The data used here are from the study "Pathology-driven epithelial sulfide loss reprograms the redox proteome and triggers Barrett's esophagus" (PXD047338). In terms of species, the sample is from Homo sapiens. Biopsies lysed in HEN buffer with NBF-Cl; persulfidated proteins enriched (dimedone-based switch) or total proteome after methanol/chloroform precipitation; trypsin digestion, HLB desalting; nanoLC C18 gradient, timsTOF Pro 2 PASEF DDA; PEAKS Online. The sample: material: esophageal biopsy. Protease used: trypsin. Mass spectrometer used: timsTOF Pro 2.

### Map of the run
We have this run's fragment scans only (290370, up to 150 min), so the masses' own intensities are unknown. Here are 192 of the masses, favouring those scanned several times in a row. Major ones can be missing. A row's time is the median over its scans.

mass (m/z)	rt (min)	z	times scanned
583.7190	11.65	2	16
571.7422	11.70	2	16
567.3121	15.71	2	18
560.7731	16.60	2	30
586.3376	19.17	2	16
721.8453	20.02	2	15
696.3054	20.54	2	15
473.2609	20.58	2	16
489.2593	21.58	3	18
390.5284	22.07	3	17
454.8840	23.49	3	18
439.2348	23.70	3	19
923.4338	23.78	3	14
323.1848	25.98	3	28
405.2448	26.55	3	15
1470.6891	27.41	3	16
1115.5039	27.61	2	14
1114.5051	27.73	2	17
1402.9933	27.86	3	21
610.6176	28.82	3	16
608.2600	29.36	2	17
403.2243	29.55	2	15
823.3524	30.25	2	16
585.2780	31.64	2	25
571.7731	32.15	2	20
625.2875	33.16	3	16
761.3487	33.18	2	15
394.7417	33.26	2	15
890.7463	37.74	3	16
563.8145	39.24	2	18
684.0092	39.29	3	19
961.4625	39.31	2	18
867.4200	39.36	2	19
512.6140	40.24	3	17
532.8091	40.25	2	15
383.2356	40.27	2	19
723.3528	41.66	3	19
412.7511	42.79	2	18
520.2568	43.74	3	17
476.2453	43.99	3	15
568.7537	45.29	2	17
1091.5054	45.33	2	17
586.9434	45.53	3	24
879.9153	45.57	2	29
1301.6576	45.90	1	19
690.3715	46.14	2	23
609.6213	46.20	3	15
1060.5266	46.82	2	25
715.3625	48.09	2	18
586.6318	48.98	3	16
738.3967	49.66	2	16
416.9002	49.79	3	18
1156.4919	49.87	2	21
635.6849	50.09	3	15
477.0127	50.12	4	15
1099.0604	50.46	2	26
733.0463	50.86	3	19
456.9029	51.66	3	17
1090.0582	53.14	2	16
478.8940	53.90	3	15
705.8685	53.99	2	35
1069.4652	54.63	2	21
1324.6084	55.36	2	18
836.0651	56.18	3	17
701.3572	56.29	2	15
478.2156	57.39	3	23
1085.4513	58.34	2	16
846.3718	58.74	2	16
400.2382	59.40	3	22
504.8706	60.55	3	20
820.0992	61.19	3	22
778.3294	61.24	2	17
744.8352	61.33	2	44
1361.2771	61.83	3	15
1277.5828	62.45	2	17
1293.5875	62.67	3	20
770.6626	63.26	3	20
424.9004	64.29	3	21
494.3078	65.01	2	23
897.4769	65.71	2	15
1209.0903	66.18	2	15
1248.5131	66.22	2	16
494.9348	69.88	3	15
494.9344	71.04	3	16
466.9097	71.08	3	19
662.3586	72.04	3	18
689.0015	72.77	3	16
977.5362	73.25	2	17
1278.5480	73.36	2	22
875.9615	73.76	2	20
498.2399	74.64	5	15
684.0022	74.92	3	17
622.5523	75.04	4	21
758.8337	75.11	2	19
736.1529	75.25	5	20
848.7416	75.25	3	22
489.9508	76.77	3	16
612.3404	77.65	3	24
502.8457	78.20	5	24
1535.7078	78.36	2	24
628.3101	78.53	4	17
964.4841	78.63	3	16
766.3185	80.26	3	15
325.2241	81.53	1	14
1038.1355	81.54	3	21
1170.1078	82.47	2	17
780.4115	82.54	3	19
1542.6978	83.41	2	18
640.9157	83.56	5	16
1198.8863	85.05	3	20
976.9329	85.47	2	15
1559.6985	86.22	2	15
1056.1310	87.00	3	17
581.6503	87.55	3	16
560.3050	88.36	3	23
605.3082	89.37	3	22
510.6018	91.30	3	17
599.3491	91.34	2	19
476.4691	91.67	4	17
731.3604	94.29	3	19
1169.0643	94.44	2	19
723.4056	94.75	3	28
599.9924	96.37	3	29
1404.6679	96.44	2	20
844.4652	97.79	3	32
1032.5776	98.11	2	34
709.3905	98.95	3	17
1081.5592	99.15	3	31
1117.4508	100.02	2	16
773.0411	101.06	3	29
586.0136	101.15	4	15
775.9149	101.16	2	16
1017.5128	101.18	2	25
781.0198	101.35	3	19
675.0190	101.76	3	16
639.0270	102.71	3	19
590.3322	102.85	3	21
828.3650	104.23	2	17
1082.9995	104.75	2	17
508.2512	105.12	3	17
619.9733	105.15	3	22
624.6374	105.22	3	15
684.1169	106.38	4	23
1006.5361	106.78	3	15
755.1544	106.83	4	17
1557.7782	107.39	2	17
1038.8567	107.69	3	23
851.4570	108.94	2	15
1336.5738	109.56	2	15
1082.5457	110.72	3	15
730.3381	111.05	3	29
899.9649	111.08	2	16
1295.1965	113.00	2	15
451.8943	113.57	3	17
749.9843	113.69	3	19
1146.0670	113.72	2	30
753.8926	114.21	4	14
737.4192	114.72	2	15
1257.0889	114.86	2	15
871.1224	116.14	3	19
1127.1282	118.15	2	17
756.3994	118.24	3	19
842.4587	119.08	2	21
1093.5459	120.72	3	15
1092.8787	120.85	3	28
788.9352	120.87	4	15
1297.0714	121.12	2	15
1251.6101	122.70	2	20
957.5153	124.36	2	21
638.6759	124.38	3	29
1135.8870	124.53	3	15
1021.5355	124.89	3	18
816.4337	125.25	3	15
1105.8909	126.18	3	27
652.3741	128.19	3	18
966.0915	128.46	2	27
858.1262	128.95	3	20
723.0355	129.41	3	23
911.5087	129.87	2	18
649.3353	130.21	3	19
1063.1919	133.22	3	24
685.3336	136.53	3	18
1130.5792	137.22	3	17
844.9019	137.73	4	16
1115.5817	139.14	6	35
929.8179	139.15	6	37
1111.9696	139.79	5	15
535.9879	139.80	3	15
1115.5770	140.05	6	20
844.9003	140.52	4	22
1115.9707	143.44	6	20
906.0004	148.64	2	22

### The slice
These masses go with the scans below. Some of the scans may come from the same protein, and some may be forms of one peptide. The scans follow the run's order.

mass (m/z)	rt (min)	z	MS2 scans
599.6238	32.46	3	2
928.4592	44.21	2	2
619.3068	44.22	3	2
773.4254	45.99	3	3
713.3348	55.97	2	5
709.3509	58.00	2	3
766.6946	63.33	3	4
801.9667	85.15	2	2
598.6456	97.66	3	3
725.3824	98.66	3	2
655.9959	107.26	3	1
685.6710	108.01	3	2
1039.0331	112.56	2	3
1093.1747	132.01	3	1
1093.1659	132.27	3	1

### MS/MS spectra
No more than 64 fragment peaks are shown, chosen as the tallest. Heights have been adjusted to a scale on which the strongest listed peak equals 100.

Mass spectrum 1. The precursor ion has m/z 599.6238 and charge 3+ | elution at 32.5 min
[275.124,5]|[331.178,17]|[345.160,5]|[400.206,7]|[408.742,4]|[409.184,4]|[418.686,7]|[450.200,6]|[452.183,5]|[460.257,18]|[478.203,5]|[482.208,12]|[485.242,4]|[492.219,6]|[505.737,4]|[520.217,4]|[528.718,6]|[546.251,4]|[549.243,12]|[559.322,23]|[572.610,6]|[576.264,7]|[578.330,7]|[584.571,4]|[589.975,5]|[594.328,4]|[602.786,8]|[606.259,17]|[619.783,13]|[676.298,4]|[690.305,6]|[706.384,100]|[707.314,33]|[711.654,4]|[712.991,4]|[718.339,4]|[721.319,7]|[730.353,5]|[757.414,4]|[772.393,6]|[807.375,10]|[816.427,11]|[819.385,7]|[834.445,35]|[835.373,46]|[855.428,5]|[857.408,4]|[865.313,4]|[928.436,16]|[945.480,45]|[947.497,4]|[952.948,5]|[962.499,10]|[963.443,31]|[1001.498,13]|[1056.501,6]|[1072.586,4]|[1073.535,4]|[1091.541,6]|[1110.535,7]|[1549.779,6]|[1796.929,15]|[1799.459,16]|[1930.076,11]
Fragment ions: 460.26 = y4, 559.32 = y5, 706.38 = y6, 834.45 = y7, 962.50 = y8, 492.22 = b4, 549.24 = b5, 275.12 = b5++, 606.26 = b6, 707.31 = b7, 835.37 = b8, 963.44 = b9, 546.25 = b10++, 619.78 = b11++, 816.43 = y7-H2O, 945.48 = y8-NH3, 1073.54 = y9-NH3, 718.34 = y13-NH3++, 345.16 = b7-H2O++, 409.18 = b8-H2O++, 807.38 = a8
Shortlist:
- RTSM(ox)GGTQQQFVEGVR, probability 99%

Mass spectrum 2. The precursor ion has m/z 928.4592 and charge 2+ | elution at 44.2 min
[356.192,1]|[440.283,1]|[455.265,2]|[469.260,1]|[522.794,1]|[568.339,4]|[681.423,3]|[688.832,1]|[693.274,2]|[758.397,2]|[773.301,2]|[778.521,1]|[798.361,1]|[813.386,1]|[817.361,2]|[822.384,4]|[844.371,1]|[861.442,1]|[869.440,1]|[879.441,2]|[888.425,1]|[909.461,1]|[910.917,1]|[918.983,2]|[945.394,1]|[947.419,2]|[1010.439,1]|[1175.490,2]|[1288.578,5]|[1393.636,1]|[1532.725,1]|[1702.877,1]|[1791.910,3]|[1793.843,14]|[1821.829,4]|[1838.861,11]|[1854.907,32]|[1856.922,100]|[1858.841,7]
Fragment ions: 798.36 = y7, 945.39 = y8, 1175.49 = y10, 1288.58 = y11, 822.38 = y14++, 455.27 = b4, 568.34 = b5, 681.42 = b6, 1393.64 = b12, 1010.44 = y9-CH4SO, 813.39 = y14-H2O++
Shortlist:
- VINQILTEM(ox)DGM(diox)STKK, probability 40%

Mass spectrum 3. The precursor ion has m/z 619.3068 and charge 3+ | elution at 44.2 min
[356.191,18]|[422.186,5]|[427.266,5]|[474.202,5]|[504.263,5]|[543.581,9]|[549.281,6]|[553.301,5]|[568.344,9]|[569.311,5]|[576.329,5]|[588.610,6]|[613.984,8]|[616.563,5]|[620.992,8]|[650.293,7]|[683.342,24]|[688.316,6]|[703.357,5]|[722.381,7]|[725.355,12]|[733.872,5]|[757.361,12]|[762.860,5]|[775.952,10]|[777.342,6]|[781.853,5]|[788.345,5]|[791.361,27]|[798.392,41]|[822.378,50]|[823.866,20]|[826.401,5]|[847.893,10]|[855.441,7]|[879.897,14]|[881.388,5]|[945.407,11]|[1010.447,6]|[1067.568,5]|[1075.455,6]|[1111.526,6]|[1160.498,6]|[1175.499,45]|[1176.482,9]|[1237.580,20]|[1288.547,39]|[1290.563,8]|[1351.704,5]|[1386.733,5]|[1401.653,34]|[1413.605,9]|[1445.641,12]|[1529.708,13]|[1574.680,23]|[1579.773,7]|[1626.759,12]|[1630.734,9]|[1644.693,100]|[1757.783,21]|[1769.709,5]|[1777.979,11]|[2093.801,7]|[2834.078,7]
Fragment ions: 683.34 = y6, 945.41 = y8, 1175.50 = y10, 1401.65 = y12, 1529.71 = y13, 822.38 = y14++, 568.34 = b5, 1010.45 = y9-CH4SO, 1626.76 = y14-NH3, 356.19 = internal INQ
Shortlist:
- VINQILTEM(ox)DGM(diox)STKK, probability 40%

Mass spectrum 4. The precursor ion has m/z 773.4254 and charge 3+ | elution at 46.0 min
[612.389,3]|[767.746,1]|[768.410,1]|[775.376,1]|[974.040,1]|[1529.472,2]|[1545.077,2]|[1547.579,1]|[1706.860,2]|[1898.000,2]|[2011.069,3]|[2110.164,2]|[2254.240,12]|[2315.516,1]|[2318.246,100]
Fragment ions: 612.39 = y5, 1898.00 = y17, 2011.07 = y18, 2110.16 = y19, 1706.86 = b16, 767.75 = p-NH3+++, 2318.25 = p
Shortlist:
- AHVIVM(ox)AATNRPNSIDPALRR, probability 60%

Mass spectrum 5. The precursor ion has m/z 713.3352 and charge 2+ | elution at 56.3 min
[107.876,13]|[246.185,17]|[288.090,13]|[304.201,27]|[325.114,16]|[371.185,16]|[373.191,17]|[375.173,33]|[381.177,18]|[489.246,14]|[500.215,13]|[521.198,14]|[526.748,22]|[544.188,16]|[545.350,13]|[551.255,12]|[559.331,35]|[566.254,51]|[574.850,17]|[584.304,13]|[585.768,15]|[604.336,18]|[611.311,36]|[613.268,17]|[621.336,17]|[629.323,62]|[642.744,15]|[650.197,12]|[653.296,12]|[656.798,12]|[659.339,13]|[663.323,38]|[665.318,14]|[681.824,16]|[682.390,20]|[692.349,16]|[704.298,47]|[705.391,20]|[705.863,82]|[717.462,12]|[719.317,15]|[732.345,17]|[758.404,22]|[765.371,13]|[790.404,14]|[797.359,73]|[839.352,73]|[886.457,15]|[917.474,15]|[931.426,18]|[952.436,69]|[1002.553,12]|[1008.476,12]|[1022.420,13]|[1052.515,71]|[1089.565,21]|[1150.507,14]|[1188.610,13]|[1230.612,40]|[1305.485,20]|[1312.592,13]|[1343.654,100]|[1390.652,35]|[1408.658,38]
Fragment ions: 629.32 = y5, 839.35 = y7, 952.44 = y8, 1312.59 = y11, 656.80 = y11++, 375.17 = b3, 797.36 = b7, 611.31 = y5-H2O
Shortlist:
- IM(ox)NVIGEPIDER and an aluminium ion in place of three protons (+23.958 Da), position not fixed by the fragments, probability 30%

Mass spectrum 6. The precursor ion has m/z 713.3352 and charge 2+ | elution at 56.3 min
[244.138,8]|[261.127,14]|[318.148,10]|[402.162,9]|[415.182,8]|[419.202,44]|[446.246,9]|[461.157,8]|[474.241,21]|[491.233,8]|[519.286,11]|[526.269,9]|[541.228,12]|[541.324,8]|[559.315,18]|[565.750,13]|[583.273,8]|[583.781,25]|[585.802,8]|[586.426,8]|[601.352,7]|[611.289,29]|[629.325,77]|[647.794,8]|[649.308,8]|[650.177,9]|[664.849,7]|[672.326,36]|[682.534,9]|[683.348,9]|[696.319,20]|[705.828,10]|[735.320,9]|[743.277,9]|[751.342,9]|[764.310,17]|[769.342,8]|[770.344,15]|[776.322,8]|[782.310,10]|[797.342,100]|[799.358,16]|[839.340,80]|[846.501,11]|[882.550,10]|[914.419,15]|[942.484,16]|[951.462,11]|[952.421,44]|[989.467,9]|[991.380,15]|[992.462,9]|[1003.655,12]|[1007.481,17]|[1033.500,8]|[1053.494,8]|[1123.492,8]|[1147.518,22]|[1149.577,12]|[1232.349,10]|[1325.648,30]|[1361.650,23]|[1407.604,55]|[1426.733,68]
Fragment ions: 629.33 = y5, 839.34 = y7, 952.42 = y8, 583.27 = y10++, 261.13 = b2, 474.24 = b4, 797.34 = b7, 1007.48 = b9, 402.16 = y3-NH3, 764.31 = y6-H2O, 1033.50 = y9-H2O, 1147.52 = y10-H2O, 647.79 = y11-H2O++, 989.47 = b9-H2O, 446.25 = a4
Shortlist:
- IM(ox)NVIGEPIDER and an aluminium ion in place of three protons (+23.958 Da), position not fixed by the fragments, probability 40%

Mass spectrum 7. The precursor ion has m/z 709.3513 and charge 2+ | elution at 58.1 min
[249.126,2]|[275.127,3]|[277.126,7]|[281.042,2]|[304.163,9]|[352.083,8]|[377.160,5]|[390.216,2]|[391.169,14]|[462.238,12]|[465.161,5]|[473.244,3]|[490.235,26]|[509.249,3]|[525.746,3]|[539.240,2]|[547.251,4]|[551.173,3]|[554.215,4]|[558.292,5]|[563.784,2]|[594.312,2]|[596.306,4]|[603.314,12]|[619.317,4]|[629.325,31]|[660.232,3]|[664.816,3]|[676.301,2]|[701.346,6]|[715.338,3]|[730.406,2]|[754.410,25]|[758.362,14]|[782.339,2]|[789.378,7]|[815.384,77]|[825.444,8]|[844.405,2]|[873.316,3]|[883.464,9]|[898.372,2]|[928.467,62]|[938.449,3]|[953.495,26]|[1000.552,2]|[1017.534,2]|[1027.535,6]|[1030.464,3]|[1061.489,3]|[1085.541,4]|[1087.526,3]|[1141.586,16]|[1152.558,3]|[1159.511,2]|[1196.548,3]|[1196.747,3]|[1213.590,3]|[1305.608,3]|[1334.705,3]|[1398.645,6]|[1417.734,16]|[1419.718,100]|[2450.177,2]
Fragment ions: 304.16 = y2, 629.33 = y5, 758.36 = y6, 815.38 = y7, 928.47 = y8, 1027.54 = y9, 1141.59 = y10, 277.13 = b2, 391.17 = b3, 490.24 = b4, 603.31 = b5, 789.38 = b7, 249.13 = a2, 462.24 = a4
Shortlist:
- IM(diox)NVIGEPIDER, probability 90%

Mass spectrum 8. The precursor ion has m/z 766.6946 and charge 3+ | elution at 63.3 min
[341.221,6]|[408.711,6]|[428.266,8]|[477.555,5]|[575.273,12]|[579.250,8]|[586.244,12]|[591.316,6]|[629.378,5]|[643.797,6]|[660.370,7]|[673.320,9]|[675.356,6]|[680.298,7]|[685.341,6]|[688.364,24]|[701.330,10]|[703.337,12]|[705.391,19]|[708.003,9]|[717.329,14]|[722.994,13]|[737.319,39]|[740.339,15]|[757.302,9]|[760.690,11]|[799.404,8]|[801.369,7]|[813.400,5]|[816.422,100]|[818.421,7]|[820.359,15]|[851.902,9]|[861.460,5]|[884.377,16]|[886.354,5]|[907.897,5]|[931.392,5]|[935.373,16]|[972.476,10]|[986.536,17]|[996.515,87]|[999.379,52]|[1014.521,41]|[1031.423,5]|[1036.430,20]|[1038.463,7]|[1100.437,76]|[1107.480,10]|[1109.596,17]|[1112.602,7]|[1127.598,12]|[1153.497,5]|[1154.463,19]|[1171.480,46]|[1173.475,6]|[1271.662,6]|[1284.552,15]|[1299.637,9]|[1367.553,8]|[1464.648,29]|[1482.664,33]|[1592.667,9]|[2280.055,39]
Fragment ions: 579.25 = y4, 680.30 = y5, 737.32 = y6, 884.38 = y7, 999.38 = y8, 1100.44 = y9, 1171.48 = y10, 586.24 = y10++, 1284.55 = y11, 1482.66 = y13, 688.36 = b7, 816.42 = b8, 1014.52 = b10, 1127.60 = b11, 673.32 = y6-CH4SO, 820.36 = y7-CH4SO, 1036.43 = y9-CH4SO, 1154.46 = y10-NH3, 1464.65 = y13-H2O, 799.40 = b8-NH3, 996.52 = b10-H2O, 1109.60 = b11-H2O, 660.37 = a7, 760.69 = p-H2O+++
Shortlist:
- IPSAVGYQPTLATDM(ox)GTM(ox)QER, probability 99%

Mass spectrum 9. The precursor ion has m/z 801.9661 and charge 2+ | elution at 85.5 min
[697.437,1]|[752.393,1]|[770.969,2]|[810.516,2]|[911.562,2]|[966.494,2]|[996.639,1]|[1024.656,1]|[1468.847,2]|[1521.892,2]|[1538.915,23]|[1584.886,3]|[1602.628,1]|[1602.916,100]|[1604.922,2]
Fragment ions: 697.44 = b6, 810.52 = b7, 911.56 = b8, 1024.66 = b9, 1602.92 = p
Shortlist:
- RIVSQLLTLM(ox)DGLK, probability 90%

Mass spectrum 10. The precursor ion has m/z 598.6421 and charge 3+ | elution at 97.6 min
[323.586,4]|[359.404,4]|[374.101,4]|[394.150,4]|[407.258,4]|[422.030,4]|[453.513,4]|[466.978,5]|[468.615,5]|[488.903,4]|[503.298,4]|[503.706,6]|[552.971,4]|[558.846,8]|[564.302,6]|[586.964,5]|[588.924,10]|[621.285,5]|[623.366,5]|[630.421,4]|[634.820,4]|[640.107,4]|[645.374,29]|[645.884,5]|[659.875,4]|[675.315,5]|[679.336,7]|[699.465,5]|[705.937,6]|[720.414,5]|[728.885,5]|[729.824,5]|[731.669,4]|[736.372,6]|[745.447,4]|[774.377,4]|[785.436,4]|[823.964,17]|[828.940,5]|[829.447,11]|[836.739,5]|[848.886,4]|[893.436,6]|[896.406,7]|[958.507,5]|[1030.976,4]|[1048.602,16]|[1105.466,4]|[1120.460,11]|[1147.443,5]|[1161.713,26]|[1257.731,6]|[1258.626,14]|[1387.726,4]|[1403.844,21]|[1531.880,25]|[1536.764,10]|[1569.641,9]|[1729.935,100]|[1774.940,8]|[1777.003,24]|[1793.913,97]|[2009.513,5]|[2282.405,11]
Fragment ions: 745.45 = y7, 1048.60 = y9, 1161.71 = y10, 645.37 = y11++, 1531.88 = y13, 823.96 = y14++, 374.10 = b3-H2O
Shortlist:
- M(ox)DELQLFRGDTVLLK, probability 90%

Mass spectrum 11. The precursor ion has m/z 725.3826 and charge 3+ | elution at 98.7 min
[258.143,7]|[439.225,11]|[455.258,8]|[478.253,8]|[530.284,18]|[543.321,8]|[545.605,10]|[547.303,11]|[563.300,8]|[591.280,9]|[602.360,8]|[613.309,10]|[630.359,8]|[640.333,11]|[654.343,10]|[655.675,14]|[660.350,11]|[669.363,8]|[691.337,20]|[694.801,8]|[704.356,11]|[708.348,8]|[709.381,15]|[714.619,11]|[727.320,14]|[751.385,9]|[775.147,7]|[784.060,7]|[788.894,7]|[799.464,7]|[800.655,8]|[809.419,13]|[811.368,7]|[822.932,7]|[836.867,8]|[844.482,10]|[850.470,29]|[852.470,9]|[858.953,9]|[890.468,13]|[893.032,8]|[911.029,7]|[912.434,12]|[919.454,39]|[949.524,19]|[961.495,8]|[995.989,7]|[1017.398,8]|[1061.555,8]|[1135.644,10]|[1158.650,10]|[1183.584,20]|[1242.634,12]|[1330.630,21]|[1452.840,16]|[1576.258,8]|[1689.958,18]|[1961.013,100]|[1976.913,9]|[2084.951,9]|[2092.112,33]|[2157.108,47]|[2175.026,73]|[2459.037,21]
Fragment ions: 439.23 = y3, 850.47 = y7, 949.52 = y8, 1183.58 = y10, 1330.63 = y11, 630.36 = b5, 844.48 = b7, 613.31 = b10++, 258.14 = y2-H2O, 602.36 = a5
Shortlist:
- QIKPYTLM(ox)SM(ox)VANLLYEK, probability 90%

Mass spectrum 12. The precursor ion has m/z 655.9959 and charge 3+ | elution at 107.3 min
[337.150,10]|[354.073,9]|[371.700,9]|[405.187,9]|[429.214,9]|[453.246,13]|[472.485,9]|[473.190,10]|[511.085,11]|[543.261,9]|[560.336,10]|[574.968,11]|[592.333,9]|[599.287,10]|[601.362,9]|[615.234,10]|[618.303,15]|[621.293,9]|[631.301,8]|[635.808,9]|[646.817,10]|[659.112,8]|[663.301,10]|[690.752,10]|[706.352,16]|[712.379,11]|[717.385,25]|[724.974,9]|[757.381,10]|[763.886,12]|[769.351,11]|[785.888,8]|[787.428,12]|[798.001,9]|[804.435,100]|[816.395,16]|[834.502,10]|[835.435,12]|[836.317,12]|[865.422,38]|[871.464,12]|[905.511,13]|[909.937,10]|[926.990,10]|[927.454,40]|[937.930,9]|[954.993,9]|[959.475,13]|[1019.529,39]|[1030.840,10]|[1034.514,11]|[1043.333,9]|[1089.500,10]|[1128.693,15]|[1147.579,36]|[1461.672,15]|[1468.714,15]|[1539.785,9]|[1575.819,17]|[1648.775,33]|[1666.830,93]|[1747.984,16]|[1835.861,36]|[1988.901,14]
Fragment ions: 804.44 = y6, 453.25 = y7++, 1019.53 = y8, 1147.58 = y9, 1666.83 = y13, 618.30 = y14+++, 429.21 = b3, 787.43 = y6-NH3, 1835.86 = y14-NH3, 621.29 = b10-H2O++
Shortlist:
- LWEDFKQNTPFLNWK, probability 90%

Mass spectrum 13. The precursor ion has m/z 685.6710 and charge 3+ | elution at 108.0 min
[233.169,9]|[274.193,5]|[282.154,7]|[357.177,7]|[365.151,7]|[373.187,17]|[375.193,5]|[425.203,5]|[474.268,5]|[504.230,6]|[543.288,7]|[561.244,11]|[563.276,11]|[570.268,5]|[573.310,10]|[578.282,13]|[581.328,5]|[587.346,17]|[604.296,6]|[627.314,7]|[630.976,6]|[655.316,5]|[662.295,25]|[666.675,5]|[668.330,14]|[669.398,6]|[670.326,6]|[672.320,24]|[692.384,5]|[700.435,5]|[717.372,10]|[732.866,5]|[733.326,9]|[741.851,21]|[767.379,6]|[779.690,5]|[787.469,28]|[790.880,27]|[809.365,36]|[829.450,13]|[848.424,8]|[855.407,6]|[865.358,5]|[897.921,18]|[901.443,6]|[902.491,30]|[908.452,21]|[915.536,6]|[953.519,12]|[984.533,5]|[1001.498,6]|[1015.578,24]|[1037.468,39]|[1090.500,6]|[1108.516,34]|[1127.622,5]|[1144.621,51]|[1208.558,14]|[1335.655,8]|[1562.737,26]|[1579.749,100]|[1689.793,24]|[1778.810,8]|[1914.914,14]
Fragment ions: 504.23 = y4, 561.24 = y5, 662.30 = y6, 809.37 = y7, 1037.47 = y9, 1108.52 = y10, 604.30 = y11++, 1335.66 = y12, 668.33 = y12++, 741.85 = y13++, 1579.75 = y14, 897.92 = y16++, 573.31 = b5, 848.42 = b7, 1090.50 = y10-H2O, 1562.74 = y14-NH3, 1689.79 = y15-H2O, 1001.50 = b9-NH3, 233.17 = a2, 373.19 = internal QPF
Shortlist:
- FLSQPFQVAEVFTGH(ox)M(ox)GK, probability 75%

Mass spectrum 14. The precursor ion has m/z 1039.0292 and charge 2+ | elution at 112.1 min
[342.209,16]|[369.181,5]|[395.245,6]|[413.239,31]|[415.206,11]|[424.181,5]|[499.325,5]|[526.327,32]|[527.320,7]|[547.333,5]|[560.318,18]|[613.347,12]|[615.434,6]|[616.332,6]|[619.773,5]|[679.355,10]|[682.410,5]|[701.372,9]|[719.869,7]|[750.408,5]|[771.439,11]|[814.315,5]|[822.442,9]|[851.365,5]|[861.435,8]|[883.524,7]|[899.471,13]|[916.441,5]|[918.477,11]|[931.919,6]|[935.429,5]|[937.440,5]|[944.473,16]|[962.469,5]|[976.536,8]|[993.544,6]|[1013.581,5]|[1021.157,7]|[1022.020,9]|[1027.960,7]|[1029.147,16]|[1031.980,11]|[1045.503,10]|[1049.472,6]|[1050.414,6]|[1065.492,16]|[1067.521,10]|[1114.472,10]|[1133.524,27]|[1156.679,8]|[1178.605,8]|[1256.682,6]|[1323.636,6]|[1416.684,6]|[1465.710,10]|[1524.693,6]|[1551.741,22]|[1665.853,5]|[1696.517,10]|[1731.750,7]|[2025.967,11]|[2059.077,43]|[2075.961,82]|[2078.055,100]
Fragment ions: 560.32 = y4, 937.44 = y7, 1065.49 = y8, 1178.61 = y9, 1551.74 = y13, 342.21 = b3, 413.24 = b4, 526.33 = b5, 613.35 = b6, 771.44 = b8, 899.47 = b9
Shortlist:
- EIVAISSAQLQDFDWQVK, probability 98%

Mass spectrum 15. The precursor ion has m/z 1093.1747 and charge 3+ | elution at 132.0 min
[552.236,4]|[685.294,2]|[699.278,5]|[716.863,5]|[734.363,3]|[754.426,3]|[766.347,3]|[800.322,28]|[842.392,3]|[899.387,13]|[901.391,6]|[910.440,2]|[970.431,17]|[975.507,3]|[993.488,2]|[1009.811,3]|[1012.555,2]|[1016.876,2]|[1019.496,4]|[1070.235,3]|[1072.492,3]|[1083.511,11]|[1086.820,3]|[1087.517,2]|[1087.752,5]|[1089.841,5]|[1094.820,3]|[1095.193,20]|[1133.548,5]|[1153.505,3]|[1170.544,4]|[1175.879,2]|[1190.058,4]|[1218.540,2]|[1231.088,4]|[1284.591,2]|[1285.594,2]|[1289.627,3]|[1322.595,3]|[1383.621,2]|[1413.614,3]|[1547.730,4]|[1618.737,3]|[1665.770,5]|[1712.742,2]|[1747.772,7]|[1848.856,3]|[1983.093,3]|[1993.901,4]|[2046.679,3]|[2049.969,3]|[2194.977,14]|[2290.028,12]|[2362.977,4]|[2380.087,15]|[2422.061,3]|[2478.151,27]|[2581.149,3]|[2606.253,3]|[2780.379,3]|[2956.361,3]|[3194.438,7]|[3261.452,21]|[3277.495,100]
Fragment ions: 552.24 = y4, 699.28 = y5, 800.32 = y6, 899.39 = y7, 970.43 = y8, 1083.51 = y9, 1170.54 = y10, 1284.59 = y11, 1993.90 = b17, 2194.98 = b19, 1190.06 = b21++, 2478.15 = b22, 1153.51 = y10-NH3, 1383.62 = y12-CH4SO, 1285.59 = b11-H2O, 2290.03 = b20-H2O, 1231.09 = b22-NH3++, 3277.50 = p
Shortlist:
- KMDLIDLEDETIDAEVM(diox)NSLAVTM(ox)DDFR, probability 35%

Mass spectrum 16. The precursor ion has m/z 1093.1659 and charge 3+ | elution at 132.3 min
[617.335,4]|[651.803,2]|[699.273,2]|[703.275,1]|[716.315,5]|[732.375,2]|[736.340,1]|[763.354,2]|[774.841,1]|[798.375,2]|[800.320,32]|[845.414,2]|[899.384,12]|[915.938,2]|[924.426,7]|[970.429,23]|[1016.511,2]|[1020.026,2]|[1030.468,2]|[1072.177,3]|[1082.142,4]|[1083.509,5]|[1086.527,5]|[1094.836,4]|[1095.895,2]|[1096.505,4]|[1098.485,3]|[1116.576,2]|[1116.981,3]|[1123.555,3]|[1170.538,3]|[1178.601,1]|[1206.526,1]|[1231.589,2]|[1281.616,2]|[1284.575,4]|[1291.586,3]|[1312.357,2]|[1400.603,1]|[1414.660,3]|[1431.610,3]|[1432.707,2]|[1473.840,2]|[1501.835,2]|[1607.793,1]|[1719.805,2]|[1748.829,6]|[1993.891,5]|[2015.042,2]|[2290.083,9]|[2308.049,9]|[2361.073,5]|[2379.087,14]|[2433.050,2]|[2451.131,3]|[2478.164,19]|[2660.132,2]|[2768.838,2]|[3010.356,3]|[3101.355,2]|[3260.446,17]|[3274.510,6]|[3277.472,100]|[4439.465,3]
Fragment ions: 699.27 = y5, 800.32 = y6, 899.38 = y7, 970.43 = y8, 1083.51 = y9, 1170.54 = y10, 1284.58 = y11, 915.94 = b16++, 1993.89 = b17, 2308.05 = b20, 2379.09 = b21, 2478.16 = b22, 2660.13 = y23-NH3, 2361.07 = b21-H2O, 3277.47 = p
Shortlist:
- KMDLIDLEDETIDAEVM(diox)NSLAVTM(ox)DDFR, probability 35%

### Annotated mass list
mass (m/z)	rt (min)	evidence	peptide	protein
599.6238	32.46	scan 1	RTSM(ox)GGTQQQFVEGVR	CTNNB1
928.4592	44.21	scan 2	VINQILTEM(ox)DGM(diox)STKK (only a guess)	VCP, if the peptide is right
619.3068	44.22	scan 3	VINQILTEM(ox)DGM(diox)STKK (only a guess)	VCP, if the peptide is right
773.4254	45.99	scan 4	AHVIVM(ox)AATNRPNSIDPALRR (uncertain)	VCP, if the peptide is right
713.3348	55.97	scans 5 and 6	IM(ox)NVIGEPIDER, carrying an aluminium ion in place of three protons (+23.958 Da) at an undetermined site (only a guess)	ATP5F1B, if the peptide is right
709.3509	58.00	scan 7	IM(diox)NVIGEPIDER	ATP5F1B
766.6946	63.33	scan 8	IPSAVGYQPTLATDM(ox)GTM(ox)QER	ATP5F1B
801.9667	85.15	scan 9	RIVSQLLTLM(ox)DGLK	VCP
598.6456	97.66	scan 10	M(ox)DELQLFRGDTVLLK	VCP
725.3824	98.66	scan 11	QIKPYTLM(ox)SM(ox)VANLLYEK	PSMB3
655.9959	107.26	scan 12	LWEDFKQNTPFLNWK	DMKN
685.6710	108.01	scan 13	FLSQPFQVAEVFTGH(ox)M(ox)GK (uncertain)	ATP5F1B, if the peptide is right
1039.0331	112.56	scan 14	EIVAISSAQLQDFDWQVK	COMMD8
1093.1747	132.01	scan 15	KMDLIDLEDETIDAEVM(diox)NSLAVTM(ox)DDFR (only a guess)	VCP, if the peptide is right
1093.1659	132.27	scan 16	KMDLIDLEDETIDAEVM(diox)NSLAVTM(ox)DDFR (only a guess)	VCP, if the peptide is right

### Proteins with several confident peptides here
- Scans 7 and 8: 2 peptides of ATP synthase F(1) complex subunit beta, mitochondrial (ATP5F1B, P06576). These scans cover residues 144-155 and 325-345 of its 529 residues. Scans 5, 6 and 13 may belong here too.
- Scans 9 and 10: 2 peptides of Transitional endoplasmic reticulum ATPase (VCP, P55072). These scans cover residues 46-60 and 323-336 of its 806 residues. Scans 2, 3, 4, 15 and 16 may belong here too.